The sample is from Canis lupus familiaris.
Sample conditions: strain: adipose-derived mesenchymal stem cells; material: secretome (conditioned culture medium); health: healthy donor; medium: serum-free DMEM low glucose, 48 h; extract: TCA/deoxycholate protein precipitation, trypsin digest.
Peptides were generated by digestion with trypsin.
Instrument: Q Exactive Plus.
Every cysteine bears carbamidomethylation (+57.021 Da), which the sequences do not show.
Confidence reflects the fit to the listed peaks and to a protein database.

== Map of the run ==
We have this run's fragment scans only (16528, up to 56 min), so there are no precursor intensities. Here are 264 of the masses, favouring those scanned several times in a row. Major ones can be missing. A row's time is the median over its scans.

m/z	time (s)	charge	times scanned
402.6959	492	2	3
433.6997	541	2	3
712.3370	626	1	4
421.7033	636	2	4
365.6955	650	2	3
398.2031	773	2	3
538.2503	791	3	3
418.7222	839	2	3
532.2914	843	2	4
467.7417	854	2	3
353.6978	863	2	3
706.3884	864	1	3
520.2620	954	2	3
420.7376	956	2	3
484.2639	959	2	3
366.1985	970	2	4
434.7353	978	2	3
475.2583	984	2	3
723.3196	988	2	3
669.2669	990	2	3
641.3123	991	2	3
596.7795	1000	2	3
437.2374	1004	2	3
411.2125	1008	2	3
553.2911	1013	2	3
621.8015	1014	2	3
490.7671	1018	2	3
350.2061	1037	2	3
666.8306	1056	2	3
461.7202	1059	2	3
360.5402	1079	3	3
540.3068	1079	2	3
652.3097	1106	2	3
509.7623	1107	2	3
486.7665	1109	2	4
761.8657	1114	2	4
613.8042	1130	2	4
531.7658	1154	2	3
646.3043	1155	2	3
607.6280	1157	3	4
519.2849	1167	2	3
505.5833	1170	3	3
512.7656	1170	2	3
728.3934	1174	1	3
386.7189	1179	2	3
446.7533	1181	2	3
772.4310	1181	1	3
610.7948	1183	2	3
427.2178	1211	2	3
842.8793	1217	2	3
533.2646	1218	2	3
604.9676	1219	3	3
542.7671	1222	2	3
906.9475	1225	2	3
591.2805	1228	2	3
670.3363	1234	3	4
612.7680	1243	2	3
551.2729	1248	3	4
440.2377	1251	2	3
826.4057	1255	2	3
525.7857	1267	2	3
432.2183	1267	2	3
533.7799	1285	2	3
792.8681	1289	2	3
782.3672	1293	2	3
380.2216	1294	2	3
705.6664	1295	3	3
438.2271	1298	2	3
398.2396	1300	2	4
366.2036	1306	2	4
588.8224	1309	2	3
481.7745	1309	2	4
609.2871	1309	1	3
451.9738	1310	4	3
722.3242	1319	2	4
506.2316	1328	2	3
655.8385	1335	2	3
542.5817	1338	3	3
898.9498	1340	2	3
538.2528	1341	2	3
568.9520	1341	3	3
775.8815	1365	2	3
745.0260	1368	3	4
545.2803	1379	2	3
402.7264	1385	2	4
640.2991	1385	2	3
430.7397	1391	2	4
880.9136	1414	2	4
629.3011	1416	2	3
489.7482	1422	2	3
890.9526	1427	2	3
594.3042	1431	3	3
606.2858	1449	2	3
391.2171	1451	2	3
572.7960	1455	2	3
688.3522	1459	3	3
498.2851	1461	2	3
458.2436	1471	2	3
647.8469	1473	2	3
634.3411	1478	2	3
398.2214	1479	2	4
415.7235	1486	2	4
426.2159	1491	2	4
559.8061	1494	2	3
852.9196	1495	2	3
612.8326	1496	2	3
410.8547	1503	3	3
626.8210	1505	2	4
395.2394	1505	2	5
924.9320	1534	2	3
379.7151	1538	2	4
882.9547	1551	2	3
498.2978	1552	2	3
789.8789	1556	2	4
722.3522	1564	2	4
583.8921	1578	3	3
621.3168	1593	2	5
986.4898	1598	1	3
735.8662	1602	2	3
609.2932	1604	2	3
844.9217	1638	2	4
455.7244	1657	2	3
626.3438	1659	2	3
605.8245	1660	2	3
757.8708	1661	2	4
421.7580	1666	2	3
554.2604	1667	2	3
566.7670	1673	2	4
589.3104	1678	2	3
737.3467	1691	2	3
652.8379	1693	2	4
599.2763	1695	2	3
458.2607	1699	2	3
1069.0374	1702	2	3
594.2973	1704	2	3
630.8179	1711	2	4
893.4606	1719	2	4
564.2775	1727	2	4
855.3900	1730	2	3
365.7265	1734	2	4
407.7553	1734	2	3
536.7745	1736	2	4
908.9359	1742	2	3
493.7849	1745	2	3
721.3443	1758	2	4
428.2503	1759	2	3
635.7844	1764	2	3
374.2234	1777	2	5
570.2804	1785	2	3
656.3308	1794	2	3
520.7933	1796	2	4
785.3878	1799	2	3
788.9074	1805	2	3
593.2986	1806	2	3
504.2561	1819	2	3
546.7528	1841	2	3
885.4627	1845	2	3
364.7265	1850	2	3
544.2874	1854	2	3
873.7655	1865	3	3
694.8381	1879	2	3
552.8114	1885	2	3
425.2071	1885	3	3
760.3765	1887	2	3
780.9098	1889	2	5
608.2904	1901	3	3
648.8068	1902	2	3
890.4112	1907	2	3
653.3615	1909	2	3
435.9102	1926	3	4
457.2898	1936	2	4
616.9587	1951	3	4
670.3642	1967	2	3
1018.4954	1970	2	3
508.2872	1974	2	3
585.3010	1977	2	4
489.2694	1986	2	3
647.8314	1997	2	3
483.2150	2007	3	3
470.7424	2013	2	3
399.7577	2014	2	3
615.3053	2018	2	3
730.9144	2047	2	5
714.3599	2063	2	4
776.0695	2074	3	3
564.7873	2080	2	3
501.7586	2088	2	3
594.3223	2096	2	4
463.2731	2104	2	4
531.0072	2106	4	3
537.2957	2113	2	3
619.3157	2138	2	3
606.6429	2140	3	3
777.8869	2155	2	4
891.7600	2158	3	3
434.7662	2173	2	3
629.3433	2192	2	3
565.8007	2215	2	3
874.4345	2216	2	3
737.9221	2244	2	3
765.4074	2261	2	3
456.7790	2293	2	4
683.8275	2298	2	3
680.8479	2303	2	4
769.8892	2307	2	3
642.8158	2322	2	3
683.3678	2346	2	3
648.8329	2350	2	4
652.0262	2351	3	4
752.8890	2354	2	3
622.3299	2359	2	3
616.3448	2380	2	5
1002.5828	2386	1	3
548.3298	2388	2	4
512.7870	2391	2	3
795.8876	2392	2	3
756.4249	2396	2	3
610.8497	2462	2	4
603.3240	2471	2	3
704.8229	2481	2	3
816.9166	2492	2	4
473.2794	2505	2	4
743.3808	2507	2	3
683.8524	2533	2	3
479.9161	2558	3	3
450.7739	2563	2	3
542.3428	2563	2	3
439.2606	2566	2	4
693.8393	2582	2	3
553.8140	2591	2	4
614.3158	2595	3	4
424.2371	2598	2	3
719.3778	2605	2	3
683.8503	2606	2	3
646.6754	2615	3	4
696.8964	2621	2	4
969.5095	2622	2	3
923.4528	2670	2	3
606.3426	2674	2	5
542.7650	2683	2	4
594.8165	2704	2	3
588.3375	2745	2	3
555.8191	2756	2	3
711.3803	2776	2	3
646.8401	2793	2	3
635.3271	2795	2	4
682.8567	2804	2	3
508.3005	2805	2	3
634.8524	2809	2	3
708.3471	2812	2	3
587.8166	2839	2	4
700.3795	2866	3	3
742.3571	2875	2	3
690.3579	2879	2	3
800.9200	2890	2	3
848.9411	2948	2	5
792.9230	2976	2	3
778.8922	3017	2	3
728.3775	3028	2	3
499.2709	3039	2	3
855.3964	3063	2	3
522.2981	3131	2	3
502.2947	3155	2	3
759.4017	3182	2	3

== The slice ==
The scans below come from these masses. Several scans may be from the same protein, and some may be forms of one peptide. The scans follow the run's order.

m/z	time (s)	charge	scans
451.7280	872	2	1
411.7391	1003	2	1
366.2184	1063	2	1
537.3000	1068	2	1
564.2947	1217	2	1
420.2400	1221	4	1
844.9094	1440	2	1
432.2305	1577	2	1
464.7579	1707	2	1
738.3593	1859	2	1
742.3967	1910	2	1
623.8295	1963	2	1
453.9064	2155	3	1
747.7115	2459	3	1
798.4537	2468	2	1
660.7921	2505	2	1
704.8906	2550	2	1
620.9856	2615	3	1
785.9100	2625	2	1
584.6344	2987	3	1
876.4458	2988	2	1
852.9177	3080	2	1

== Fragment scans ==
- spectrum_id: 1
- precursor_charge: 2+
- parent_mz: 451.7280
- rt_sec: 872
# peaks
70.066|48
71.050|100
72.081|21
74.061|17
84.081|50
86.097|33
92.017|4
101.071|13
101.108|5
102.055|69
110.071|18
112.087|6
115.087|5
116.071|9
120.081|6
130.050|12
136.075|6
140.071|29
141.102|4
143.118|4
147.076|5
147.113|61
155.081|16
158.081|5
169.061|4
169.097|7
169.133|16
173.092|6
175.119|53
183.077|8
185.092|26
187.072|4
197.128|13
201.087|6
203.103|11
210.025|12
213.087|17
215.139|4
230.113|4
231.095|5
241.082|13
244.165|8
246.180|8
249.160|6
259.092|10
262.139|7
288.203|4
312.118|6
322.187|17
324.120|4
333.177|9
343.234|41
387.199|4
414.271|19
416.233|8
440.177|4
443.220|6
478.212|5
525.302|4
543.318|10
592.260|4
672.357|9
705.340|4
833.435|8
Putative peptide: ETEEAPVK
P(correct): 0.99
From: Microtubule-associated protein (MAP4, A0A8P0PAK1)
Explained peaks:
mz,ion
70.066,immonium P
72.081,immonium V
74.061,immonium T
84.081,immonium K-NH3
101.108,immonium K
102.055,a1
147.113,y1
203.103,a2
213.087,b2-H2O
231.095,b2
246.180,y2
343.234,y3
414.271,y4
525.302,y5-H2O
543.318,y5
672.357,y6

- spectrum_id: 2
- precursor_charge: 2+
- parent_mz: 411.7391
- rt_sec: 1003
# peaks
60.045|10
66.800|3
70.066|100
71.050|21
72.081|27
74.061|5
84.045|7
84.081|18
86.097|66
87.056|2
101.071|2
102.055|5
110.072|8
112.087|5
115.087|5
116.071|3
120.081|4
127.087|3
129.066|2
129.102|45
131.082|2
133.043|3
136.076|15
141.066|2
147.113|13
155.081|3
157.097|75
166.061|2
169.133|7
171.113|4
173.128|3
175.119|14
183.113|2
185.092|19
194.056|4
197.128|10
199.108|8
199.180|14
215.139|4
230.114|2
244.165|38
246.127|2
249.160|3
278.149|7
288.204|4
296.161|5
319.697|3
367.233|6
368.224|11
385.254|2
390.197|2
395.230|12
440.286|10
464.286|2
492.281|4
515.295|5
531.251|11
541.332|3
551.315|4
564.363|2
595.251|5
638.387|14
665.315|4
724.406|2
Putative peptide: SPPTPVPK
P(correct): 0.99
From: Microtubule-associated protein (MAP4, A0A8P0PAK1)
Explained peaks:
mz,ion
60.045,a1
70.066,immonium P
72.081,immonium V
74.061,immonium T
84.081,immonium K-NH3
129.102,y1-H2O
147.113,y1
157.097,a2
169.133,internal-PV-CO
171.113,internal-PT-CO
185.092,b2
197.128,internal-PV
199.108,internal-PT
244.165,y2
278.149,internal-PPT-H2O
296.161,internal-PPT
319.697,y6(2+)
368.224,y7(2+)
395.230,internal-PTPV
440.286,y4
492.281,internal-PPTPV
541.332,y5
638.387,y6

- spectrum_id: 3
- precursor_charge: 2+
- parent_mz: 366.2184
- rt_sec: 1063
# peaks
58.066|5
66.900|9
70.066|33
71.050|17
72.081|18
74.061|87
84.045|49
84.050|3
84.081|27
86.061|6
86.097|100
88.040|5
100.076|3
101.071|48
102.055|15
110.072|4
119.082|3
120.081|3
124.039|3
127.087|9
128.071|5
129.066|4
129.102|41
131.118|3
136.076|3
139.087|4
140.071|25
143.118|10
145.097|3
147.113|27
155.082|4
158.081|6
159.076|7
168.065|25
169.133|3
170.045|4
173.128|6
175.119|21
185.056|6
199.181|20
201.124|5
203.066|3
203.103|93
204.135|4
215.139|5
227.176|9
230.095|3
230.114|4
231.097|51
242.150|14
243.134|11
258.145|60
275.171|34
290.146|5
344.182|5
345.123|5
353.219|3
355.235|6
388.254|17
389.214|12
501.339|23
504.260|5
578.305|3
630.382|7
Putative peptide: TELALGK
P(correct): 0.90
Alternative assignments: TELLAGK (confidence 0.05)
The peaks leave doubt about the order of one residue pair.
From: Microtubule-associated protein (MAP4, A0A8P0PAK1)
Explained peaks for the first candidate:
mz,ion
74.061,a1
84.045,immonium E-H2O
84.081,immonium K-NH3
86.097,immonium L/I
102.055,immonium E
129.102,y1-H2O
147.113,y1
203.103,a2
204.135,y2
231.097,b2
242.150,internal-ALG
344.182,b3
355.235,internal-LALG
388.254,y4
501.339,y5
630.382,y6

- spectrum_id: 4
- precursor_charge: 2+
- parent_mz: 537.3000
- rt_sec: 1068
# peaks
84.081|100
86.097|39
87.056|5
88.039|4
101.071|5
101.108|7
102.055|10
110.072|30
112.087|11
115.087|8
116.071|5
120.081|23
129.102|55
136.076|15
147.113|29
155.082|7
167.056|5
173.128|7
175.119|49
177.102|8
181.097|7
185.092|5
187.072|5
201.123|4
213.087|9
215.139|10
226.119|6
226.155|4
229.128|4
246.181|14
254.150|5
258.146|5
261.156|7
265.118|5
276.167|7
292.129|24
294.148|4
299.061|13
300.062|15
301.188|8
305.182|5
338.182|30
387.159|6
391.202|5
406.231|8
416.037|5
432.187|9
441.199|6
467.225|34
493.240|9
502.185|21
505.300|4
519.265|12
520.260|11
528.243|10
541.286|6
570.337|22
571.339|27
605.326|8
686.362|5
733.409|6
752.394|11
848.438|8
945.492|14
Putative peptide: KPDIDVTGTK
P(correct): 0.85
Alternative assignments: anything else (confidence 0.15)
From: AHNAK nucleoprotein (AHNAK, A0A8C0MJ24)
Explained peaks:
mz,ion
84.081,immonium K-NH3
86.097,immonium L/I
88.039,immonium D
101.108,a1
129.102,y1-H2O
147.113,y1
226.155,b2
305.182,y3
406.231,y4
505.300,y5
733.409,y7
848.438,y8
945.492,y9

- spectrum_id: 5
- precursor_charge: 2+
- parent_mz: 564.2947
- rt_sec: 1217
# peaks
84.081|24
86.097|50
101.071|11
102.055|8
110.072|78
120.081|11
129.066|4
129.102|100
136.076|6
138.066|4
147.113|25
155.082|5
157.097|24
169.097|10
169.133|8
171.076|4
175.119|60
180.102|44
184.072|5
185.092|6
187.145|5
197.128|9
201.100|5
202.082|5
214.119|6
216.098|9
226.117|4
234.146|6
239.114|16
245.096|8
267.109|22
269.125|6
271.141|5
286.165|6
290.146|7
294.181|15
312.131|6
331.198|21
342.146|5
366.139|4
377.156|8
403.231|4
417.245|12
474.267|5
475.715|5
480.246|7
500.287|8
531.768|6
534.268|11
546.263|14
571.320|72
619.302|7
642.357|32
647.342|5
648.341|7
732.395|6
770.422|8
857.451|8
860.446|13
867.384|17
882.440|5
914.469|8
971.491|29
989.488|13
Putative peptide: GVGGSQAPAIDR
P(correct): 0.99
From: Aminopeptidase N (ANPEP, P79143)
Explained peaks:
mz,ion
86.097,immonium L/I
101.071,immonium Q
129.102,a2
157.097,b2
169.097,internal-AP
175.119,y1
184.072,internal-GGS-H2O
202.082,internal-GGS
214.119,b3
216.098,internal-SQ
271.141,b4
290.146,y2
403.231,y3
474.267,y4
571.320,y5
642.357,y6
770.422,y7
857.451,y8
914.469,y9
971.491,y10

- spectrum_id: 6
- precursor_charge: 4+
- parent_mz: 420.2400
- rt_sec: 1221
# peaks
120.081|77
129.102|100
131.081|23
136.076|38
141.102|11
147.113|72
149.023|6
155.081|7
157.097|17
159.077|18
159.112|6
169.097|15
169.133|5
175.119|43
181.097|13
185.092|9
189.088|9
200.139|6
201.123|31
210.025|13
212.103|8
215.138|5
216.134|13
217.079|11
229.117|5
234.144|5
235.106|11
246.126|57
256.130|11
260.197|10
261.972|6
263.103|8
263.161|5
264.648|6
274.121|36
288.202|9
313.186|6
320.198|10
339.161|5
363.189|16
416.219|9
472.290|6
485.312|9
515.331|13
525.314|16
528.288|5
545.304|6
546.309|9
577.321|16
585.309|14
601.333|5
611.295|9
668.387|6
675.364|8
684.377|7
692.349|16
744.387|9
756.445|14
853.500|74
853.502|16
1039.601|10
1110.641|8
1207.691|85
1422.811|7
Putative peptide: ASPSKPASVPALRPGSR
P(correct): 0.99
From: Microtubule-associated protein (MAP4, A0A8P0PAK1)
Explained peaks:
mz,ion
131.081,a2
159.077,b2
175.119,y1
256.130,b3
313.186,internal-PSK
416.219,y4
545.304,b12-NH3(2+)
668.387,y13(2+)
756.445,y7
853.500,y8
1039.601,y10
1110.641,y11
1207.691,y12
1422.811,y14

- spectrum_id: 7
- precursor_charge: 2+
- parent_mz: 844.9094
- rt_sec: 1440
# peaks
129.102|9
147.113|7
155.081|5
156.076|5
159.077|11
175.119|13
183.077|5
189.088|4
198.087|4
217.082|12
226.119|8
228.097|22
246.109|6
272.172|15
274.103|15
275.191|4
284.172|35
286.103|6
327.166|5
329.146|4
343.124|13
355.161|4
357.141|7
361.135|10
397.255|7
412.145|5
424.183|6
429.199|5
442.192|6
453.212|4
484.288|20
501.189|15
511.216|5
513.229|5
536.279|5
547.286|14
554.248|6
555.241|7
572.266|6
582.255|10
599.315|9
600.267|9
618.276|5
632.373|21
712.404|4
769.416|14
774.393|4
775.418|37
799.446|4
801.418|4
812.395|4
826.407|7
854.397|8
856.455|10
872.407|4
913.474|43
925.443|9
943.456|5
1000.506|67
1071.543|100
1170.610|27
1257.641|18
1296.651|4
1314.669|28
Putative peptide: ASSEGSVASGSGLDSLHK
P(correct): 0.99
From: Actin related protein 2/3 complex subunit 1B (ARPC1B, A0A8C0RL57)
Explained peaks:
mz,ion
129.102,y1-H2O
147.113,y1
159.077,b2
189.088,internal-SE-CO
217.082,internal-SE
228.097,b3-H2O
246.109,b3
274.103,internal-SEG
284.172,y2
357.141,b4-H2O
361.135,internal-SSEG
397.255,y3
453.212,internal-DSLH
484.288,y4
501.189,b6-H2O
536.279,y11(2+)
599.315,y5
600.267,b7-H2O
618.276,b7
712.404,y6
769.416,y7
856.455,y8
913.474,y9
1000.506,y10
1071.543,y11
1170.610,y12
1257.641,y13
1296.651,y14-H2O
1314.669,y14

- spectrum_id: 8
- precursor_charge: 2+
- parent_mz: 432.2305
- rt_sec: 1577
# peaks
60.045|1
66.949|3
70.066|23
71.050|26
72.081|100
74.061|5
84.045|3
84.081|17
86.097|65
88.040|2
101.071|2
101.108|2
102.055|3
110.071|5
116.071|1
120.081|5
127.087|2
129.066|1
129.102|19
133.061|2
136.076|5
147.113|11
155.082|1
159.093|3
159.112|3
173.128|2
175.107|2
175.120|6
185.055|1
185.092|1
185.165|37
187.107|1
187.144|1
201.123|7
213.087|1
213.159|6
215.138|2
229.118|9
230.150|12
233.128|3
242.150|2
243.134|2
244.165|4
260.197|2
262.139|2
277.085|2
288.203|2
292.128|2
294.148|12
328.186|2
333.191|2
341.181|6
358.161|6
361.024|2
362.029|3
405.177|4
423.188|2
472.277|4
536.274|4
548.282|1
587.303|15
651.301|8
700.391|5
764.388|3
Putative peptide: VLDLEM[Oxidation]K
P(correct): 0.99
From: Annexin (A0A8C0Q5K3)
Explained peaks:
mz,ion
72.081,immonium V
84.045,immonium E-H2O
84.081,immonium K-NH3
86.097,immonium L/I
88.040,immonium D
101.108,immonium K
102.055,immonium E
129.102,y1-H2O
147.113,y1
185.165,a2
201.123,internal-LD-CO
213.159,b2
215.138,internal-LE-CO
229.118,internal-LD
230.150,y2-CH4SO
243.134,internal-LE
277.085,internal-EM[Oxidation]
294.148,y2
328.186,b3
358.161,internal-DLE
405.177,y3-H2O
423.188,y3
472.277,y4-CH4SO
536.274,y4
587.303,y5-CH4SO
651.301,y5
700.391,y6-CH4SO
764.388,y6

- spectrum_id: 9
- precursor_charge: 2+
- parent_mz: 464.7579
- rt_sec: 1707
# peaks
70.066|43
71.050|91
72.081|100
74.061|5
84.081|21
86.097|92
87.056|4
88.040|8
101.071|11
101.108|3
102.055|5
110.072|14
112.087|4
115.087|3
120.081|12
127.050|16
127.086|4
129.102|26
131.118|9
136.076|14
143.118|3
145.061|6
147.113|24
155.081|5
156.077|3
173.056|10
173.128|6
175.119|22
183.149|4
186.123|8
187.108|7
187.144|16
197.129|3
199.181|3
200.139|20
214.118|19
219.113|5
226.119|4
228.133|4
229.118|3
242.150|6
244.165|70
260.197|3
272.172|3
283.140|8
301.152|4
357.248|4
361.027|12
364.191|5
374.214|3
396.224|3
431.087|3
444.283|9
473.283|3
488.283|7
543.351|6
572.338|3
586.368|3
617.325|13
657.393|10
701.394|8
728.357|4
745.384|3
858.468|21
Putative peptide: GDVNVSLPK
P(correct): 0.99
From: AHNAK nucleoprotein (AHNAK, A0A8C0MJ24)
Explained peaks:
mz,ion
70.066,immonium P
72.081,immonium V
84.081,immonium K-NH3
86.097,immonium L/I
87.056,immonium N
88.040,immonium D
101.108,immonium K
129.102,y1-H2O
145.061,a2
147.113,y1
173.056,b2
186.123,internal-VN-CO
187.108,internal-VS
214.118,internal-VN
244.165,y2
283.140,internal-NVS-H2O
301.152,internal-NVS
357.248,y3
444.283,y4
543.351,y5
657.393,y6

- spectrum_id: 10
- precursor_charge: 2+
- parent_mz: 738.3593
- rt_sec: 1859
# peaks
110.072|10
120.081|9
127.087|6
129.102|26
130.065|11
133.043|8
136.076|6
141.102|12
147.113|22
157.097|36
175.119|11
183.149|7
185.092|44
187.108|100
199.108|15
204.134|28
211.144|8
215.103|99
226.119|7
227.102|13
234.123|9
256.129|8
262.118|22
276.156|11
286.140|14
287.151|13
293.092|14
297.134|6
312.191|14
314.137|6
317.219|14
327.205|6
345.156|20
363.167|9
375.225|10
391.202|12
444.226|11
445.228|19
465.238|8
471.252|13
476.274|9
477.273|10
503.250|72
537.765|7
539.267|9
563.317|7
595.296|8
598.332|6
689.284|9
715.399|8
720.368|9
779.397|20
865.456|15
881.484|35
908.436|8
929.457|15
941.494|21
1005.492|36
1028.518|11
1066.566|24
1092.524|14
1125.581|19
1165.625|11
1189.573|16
Putative peptide: DVAPSPESEM[Oxidation]VLGK selected as M+1
P(correct): 0.99
From: Microtubule-associated protein (MAP4, A0A8P0PAK1)
Explained peaks:
mz,ion
129.102,y1-H2O
147.113,y1
157.097,internal-PS-CO
185.092,internal-PS
187.108,a2
199.108,internal-PE-CO
204.134,y2
215.103,b2
227.102,internal-PE
256.129,internal-APS
286.140,b3
314.137,internal-SPE
317.219,y3
471.252,y9-CH4SO(2+)
503.250,y9(2+)
537.765,y10-H2O(2+)
563.317,y5
595.296,y11(2+)
689.284,internal-PESEM[Oxidation]V
715.399,y7-CH4SO
779.397,y7
908.436,y8
941.494,y9-CH4SO
1005.492,y9
1092.524,y10
1125.581,y11-CH4SO
1189.573,y11

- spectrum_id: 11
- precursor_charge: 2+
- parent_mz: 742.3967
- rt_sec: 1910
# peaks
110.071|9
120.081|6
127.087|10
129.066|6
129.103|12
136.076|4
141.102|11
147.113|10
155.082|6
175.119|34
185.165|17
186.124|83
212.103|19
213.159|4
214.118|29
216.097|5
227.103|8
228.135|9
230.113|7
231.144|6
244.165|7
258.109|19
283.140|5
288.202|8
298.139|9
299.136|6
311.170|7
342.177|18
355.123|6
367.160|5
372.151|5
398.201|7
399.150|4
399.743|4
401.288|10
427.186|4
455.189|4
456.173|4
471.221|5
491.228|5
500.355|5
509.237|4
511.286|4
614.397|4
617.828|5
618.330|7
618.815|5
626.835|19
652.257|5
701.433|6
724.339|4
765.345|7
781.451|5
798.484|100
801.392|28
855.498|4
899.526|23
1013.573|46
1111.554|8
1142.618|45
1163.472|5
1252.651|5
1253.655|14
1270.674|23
Putative peptide: NVQENTPSNVLIR
P(correct): 0.99
From: Aminopeptidase N (ANPEP, P79143)
Explained peaks:
mz,ion
175.119,y1
185.165,internal-VL-CO
186.124,a2
213.159,internal-VL
214.118,b2
216.097,internal-NT
228.135,internal-VQ
230.113,internal-QE-CO
258.109,internal-QE
288.202,y2
299.136,internal-PSN
342.177,b3
372.151,internal-QEN
398.201,internal-PSNV
399.743,y7(2+)
401.288,y3
471.221,b4
500.355,y4
511.286,internal-PSNVL
614.397,y5
626.835,y11-H2O(2+)
701.433,y6
765.345,b7-H2O
781.451,y7-NH3
798.484,y7
899.526,y8
1013.573,y9
1142.618,y10
1252.651,y11-H2O
1253.655,y11-NH3
1270.674,y11

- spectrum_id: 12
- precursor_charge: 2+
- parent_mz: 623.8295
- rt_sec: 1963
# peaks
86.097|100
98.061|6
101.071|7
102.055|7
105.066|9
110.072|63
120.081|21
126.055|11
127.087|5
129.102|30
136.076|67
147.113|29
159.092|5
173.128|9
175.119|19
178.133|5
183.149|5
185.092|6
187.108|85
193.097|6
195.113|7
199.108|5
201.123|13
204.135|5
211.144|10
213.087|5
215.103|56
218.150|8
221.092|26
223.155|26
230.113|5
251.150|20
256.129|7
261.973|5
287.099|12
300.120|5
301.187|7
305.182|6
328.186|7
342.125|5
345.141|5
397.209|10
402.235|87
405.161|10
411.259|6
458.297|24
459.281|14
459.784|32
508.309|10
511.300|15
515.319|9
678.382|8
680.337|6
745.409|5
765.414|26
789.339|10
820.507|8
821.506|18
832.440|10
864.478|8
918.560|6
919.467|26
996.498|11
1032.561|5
Putative peptide: DVISSTEIPSAK
P(correct): 0.99
From: Microtubule-associated protein (MAP4, A0A8P0PAK1)
Explained peaks:
mz,ion
86.097,immonium L/I
102.055,immonium E
129.102,y1-H2O
147.113,y1
183.149,internal-IP-CO
185.092,internal-PS
187.108,a2
201.123,y2-NH3
211.144,internal-IP
215.103,b2
218.150,y2
256.129,internal-PSA
305.182,y3
328.186,b3
397.209,b4-H2O
402.235,y4
405.161,internal-SSTE
515.319,y5
745.409,y7
832.440,y8
919.467,y9
1032.561,y10

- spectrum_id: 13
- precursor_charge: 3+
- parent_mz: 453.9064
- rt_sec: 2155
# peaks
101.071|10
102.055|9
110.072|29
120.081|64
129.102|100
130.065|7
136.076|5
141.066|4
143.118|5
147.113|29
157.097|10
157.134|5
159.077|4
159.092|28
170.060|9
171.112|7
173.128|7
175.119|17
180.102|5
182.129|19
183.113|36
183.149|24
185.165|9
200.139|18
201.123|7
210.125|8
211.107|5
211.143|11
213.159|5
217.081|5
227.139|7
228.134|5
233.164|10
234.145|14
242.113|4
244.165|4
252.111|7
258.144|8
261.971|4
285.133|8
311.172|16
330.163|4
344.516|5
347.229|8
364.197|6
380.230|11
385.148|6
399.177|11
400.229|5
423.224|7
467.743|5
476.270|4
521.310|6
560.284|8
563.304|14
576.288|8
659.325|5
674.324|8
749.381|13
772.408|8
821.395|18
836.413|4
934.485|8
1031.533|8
Putative peptide: QVTPLFNHFEK
P(correct): 0.99
From: Aminopeptidase N (ANPEP, P79143)
Explained peaks:
mz,ion
101.071,a1
102.055,immonium E
110.072,immonium H
120.081,immonium F
129.102,y1-H2O
147.113,y1
200.139,a2
210.125,b2-H2O
211.107,b2-NH3
228.134,b2
258.144,y2-H2O
311.172,b3-H2O
344.516,y8(3+)
399.177,internal-FNH
423.224,y3
467.743,y7(2+)
521.310,b5-H2O
560.284,y4
674.324,y5
821.395,y6
934.485,y7
1031.533,y8

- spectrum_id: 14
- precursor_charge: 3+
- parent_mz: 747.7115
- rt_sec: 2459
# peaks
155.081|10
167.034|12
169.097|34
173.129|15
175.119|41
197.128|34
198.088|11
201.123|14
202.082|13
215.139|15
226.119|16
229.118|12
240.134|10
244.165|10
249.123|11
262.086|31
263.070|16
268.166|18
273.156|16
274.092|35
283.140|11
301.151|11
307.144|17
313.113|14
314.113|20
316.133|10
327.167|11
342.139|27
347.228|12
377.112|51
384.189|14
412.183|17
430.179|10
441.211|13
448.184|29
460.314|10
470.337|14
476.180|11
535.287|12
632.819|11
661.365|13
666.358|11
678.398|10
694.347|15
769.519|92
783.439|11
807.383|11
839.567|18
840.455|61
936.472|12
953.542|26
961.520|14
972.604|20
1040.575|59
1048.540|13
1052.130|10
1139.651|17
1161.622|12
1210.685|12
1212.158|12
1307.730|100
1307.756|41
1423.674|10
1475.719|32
Putative peptide: GGM[Oxidation]DVSGGVSAPAVSLGEGHLSIK
P(correct): 0.99
From: AHNAK nucleoprotein (AHNAK, A0A8C0MJ24)
Explained peaks:
mz,ion
198.088,b3-CH4SO
202.082,internal-SGG
240.134,internal-APA
262.086,b3
268.166,internal-PAV
301.151,internal-VSGG
313.113,b4-CH4SO
327.167,internal-SAPA
347.228,y3
377.112,b4
412.183,b5-CH4SO
448.184,a5
460.314,y4
476.180,b5
783.439,y7
840.455,y8
953.542,y9
1040.575,y10
1139.651,y11
1210.685,y12
1307.730,y13

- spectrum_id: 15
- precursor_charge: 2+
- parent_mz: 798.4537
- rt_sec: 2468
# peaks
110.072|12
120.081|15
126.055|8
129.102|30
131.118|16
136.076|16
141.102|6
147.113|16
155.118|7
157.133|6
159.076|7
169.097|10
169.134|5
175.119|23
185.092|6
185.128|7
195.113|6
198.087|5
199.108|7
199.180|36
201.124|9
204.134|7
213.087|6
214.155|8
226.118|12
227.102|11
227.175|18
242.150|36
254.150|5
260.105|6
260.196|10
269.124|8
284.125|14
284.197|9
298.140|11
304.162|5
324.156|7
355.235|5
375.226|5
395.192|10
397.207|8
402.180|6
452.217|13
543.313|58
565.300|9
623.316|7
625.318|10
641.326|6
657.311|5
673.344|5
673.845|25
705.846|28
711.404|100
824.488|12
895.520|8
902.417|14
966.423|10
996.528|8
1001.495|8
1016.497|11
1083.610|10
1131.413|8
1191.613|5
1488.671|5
Putative peptide: no confident match

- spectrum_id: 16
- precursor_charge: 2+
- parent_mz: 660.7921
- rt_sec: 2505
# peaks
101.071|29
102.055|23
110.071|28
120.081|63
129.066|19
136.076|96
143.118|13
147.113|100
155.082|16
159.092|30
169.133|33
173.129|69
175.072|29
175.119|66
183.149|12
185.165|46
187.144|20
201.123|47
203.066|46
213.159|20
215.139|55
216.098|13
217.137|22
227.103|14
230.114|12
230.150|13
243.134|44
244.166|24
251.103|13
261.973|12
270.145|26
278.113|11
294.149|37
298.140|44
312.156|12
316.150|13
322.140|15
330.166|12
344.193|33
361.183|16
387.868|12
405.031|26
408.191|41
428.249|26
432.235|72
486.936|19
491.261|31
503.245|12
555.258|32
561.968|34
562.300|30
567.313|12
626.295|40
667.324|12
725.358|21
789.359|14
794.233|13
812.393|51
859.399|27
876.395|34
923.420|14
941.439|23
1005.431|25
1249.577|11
Putative peptide: unidentified

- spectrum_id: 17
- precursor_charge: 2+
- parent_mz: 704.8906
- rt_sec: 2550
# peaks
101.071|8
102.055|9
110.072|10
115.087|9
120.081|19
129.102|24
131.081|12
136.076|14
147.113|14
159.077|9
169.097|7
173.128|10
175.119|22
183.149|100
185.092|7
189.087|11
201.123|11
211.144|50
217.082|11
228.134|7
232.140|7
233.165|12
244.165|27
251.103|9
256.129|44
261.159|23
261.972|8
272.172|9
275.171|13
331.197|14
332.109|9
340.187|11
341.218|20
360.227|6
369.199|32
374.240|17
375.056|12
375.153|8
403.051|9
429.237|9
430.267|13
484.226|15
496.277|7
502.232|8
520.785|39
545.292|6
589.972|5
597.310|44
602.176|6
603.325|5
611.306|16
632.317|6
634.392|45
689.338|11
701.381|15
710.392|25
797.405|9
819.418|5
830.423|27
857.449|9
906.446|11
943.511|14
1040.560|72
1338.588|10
Putative peptide: SAPLPLEGVDVSPK
P(correct): 0.99
From: peptidylprolyl isomerase (FKBP4, E2QWF5)
Explained peaks:
mz,ion
102.055,immonium E
129.102,y1-H2O
131.081,a2
147.113,y1
159.077,b2
228.134,a3
244.165,y2
256.129,b3
331.197,y3
340.187,internal-PLE
430.267,y4
496.277,internal-PLEGV
520.785,y10(2+)
545.292,y5
611.306,internal-PLEGVD
701.381,y7
830.423,y8
943.511,y9
1040.560,y10

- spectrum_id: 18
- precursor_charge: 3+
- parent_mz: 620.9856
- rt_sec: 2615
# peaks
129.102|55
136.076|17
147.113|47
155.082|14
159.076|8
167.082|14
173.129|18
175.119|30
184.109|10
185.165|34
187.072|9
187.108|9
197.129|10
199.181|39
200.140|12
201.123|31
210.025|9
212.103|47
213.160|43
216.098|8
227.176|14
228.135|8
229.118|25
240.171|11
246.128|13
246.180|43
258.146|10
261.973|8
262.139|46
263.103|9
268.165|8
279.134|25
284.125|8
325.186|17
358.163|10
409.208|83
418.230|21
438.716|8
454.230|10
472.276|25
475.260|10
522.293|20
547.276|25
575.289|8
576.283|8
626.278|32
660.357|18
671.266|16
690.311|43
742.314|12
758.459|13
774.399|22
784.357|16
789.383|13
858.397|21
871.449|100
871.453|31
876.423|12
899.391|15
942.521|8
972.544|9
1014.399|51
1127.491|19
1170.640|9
Putative peptide: M[Oxidation]KGELDVSLPNIEGDVK selected as M+1
P(correct): 0.99
From: AHNAK nucleoprotein (AHNAK, A0A8C0MJ24)
Explained peaks:
mz,ion
129.102,y1-H2O
147.113,y1
167.082,b3(2+)
246.180,y2
325.186,internal-LPN
358.163,internal-ELD
418.230,y4
438.716,b8(2+)
454.230,internal-PNIE
547.276,y5
575.289,b5
626.278,internal-PNIEGD
660.357,y6
690.311,b6
774.399,y7
789.383,b7
858.397,b8-H2O
871.453,y8
876.423,b8
1170.640,y11

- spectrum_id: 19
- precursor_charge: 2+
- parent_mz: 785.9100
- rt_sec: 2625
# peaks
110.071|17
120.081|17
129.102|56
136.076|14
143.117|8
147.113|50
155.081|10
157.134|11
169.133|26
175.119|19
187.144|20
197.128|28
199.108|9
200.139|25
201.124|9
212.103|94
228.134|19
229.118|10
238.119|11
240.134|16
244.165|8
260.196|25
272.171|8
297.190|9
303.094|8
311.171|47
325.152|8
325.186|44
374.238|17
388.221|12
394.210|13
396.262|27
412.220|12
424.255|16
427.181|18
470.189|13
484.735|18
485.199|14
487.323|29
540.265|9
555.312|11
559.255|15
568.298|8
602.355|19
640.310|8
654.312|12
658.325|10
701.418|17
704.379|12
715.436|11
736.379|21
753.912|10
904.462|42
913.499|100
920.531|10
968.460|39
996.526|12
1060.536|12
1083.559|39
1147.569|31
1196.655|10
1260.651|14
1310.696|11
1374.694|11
Putative peptide: VPNISM[Oxidation]PDVDLNLK
P(correct): 0.99
From: AHNAK nucleoprotein (AHNAK, A0A8C0MJ24)
Explained peaks:
mz,ion
129.102,y1-H2O
147.113,y1
169.133,a2
197.128,b2
260.196,y2
311.171,b3
325.186,internal-PNI
374.238,y3
396.262,a4
412.220,internal-PNIS
424.255,b4
427.181,internal-PDVD
487.323,y4
540.265,internal-PDVDL
559.255,internal-PNISM[Oxidation]
602.355,y5
640.310,b6-H2O
654.312,internal-PDVDLN
658.325,b6
701.418,y6
704.379,y13-CH4SO(2+)
736.379,y13(2+)
753.912,precursor-CH4SO(2+)
913.499,y8
1060.536,y9
1147.569,y10
1196.655,y11-CH4SO
1260.651,y11
1310.696,y12-CH4SO
1374.694,y12

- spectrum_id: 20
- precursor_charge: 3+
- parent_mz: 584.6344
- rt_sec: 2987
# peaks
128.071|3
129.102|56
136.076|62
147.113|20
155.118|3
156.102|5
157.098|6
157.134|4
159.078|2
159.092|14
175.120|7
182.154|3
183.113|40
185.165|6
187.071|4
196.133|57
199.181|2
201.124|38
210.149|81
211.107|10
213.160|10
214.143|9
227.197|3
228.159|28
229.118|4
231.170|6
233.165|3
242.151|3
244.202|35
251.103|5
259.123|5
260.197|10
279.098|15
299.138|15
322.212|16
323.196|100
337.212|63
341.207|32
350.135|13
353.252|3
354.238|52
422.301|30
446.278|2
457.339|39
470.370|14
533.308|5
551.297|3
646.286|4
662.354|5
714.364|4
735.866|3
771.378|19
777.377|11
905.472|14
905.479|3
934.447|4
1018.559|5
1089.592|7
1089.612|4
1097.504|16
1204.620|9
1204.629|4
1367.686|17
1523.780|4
Putative peptide: EVGVYDALKDESWLK
P(correct): 0.99
From: Malate dehydrogenase 1 (MDH1, A0A8I3P822)
Explained peaks:
mz,ion
129.102,y1-H2O
136.076,immonium Y
147.113,y1
159.092,immonium W
201.124,a2
211.107,b2-H2O
229.118,b2
260.197,y2
350.135,internal-YDA
446.278,y3
533.308,y4
662.354,y5
777.377,y6
905.472,y7
1018.559,y8
1089.592,y9
1204.620,y10
1367.686,y11
1523.780,y13

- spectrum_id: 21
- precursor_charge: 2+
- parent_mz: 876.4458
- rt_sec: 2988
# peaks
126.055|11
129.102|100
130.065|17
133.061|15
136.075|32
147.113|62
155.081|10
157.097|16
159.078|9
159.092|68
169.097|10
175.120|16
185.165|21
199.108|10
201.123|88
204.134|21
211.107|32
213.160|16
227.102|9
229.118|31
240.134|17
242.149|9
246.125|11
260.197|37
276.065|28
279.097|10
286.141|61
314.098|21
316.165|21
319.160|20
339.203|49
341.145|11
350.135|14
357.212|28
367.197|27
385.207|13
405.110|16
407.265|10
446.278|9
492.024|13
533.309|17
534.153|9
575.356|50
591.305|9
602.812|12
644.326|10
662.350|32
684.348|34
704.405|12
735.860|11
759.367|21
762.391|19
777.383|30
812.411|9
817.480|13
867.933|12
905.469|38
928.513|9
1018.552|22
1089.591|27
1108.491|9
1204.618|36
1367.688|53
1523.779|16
Same neutral mass as scan 20, in a different charge state and at about the same time. Recurring here: that scan's y5, y6, y7, y8, y9, y10, y11 and y13.
Putative peptide: EVGVYDALKDESWLK
P(correct): 0.99
From: Malate dehydrogenase 1 (MDH1, A0A8I3P822)
Explained peaks:
mz,ion
129.102,y1-H2O
136.075,immonium Y
147.113,y1
157.097,internal-VG
159.092,immonium W
201.123,a2
211.107,b2-H2O
229.118,b2
260.197,y2
279.097,internal-YD
286.141,b3
350.135,internal-YDA
357.212,a4
367.197,b4-H2O
385.207,b4
446.278,y3
533.309,y4
602.812,y10(2+)
662.350,y5
684.348,y11(2+)
759.367,y6-H2O
762.391,y13(2+)
777.383,y6
867.933,precursor-NH3(2+)
905.469,y7
1018.552,y8
1089.591,y9
1204.618,y10
1367.688,y11
1523.779,y13

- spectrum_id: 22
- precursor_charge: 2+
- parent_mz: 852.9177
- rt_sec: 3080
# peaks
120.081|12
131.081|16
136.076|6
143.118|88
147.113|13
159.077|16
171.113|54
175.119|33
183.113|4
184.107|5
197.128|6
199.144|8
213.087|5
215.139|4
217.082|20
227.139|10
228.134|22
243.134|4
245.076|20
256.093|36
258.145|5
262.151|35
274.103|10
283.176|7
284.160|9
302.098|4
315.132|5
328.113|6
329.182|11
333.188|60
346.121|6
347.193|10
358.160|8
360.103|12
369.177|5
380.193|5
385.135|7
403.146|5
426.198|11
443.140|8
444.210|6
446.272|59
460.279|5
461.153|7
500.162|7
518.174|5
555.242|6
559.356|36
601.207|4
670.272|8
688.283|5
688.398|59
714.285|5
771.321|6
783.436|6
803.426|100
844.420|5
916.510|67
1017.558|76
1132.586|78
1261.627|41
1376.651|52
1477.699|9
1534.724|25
Putative peptide: GLGTDEDTLDEILASR
P(correct): 0.99
From: Annexin (A0A8C0Q5K3)
Explained peaks:
mz,ion
131.081,internal-GT-CO
143.118,a2
159.077,internal-GT
171.113,b2
175.119,y1
197.128,internal-TL-H2O
215.139,internal-TL
217.082,internal-TD
228.134,b3
243.134,internal-EI
245.076,internal-DE
256.093,internal-GTD-H2O
262.151,y2
274.103,internal-GTD
329.182,b4
333.188,y3
358.160,internal-LDE
360.103,internal-DED
403.146,internal-GTDE
426.198,b5-H2O
444.210,b5
446.272,y4
461.153,internal-TDED
555.242,b6-H2O
559.356,y5
670.272,b7-H2O
688.283,b7
688.398,y6
771.321,b8-H2O
803.426,y7
916.510,y8
1017.558,y9
1132.586,y10
1261.627,y11
1376.651,y12
1477.699,y13
1534.724,y14

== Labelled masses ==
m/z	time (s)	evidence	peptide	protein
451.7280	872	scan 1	ETEEAPVK	MAP4
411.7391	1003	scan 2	SPPTPVPK	MAP4
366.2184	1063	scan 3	TELALGK	MAP4
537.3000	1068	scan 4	KPDIDVTGTK	AHNAK
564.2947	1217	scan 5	GVGGSQAPAIDR	ANPEP
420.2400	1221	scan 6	ASPSKPASVPALRPGSR	MAP4
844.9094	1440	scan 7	ASSEGSVASGSGLDSLHK	ARPC1B
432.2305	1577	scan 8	VLDLEM[Oxidation]K	Annexin (A0A8C0Q5K3)
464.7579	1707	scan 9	GDVNVSLPK	AHNAK
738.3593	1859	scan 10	DVAPSPESEM[Oxidation]VLGK selected as M+1	MAP4
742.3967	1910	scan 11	NVQENTPSNVLIR	ANPEP
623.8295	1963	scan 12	DVISSTEIPSAK	MAP4
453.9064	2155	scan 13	QVTPLFNHFEK	ANPEP
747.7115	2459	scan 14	GGM[Oxidation]DVSGGVSAPAVSLGEGHLSIK	AHNAK
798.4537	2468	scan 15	unassigned	-
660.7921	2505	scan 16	unassigned	-
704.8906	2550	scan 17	SAPLPLEGVDVSPK	FKBP4
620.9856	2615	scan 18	M[Oxidation]KGELDVSLPNIEGDVK selected as M+1	AHNAK
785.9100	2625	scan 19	VPNISM[Oxidation]PDVDLNLK	AHNAK
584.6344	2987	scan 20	EVGVYDALKDESWLK	MDH1
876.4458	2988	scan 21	EVGVYDALKDESWLK	MDH1
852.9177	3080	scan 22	GLGTDEDTLDEILASR	Annexin (A0A8C0Q5K3)

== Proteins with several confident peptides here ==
- Scans 1, 2, 3, 6, 10 and 12: 6 peptides of Microtubule-associated protein (MAP4, A0A8P0PAK1). These scans cover residues 311-318, 397-408, 465-478, 486-492, 1879-1895 and 1918-1925 of its 2246 residues.
- Scans 4, 9, 14, 18 and 19: 5 peptides of AHNAK nucleoprotein (AHNAK, A0A8C0MJ24). These scans cover residues 2700-2713, 2845-2853, 3355-3371, 3497-3506 and 5824-5847 of its 6134 residues.
- Scans 5, 11 and 13: 3 peptides of Aminopeptidase N (ANPEP, P79143). These scans cover residues 147-158, 295-307 and 733-743 of its 975 residues.
- Scans 8 and 22: 2 peptides of Annexin (A0A8C0Q5K3). These scans cover residues 151-166 and 273-279 of its 367 residues.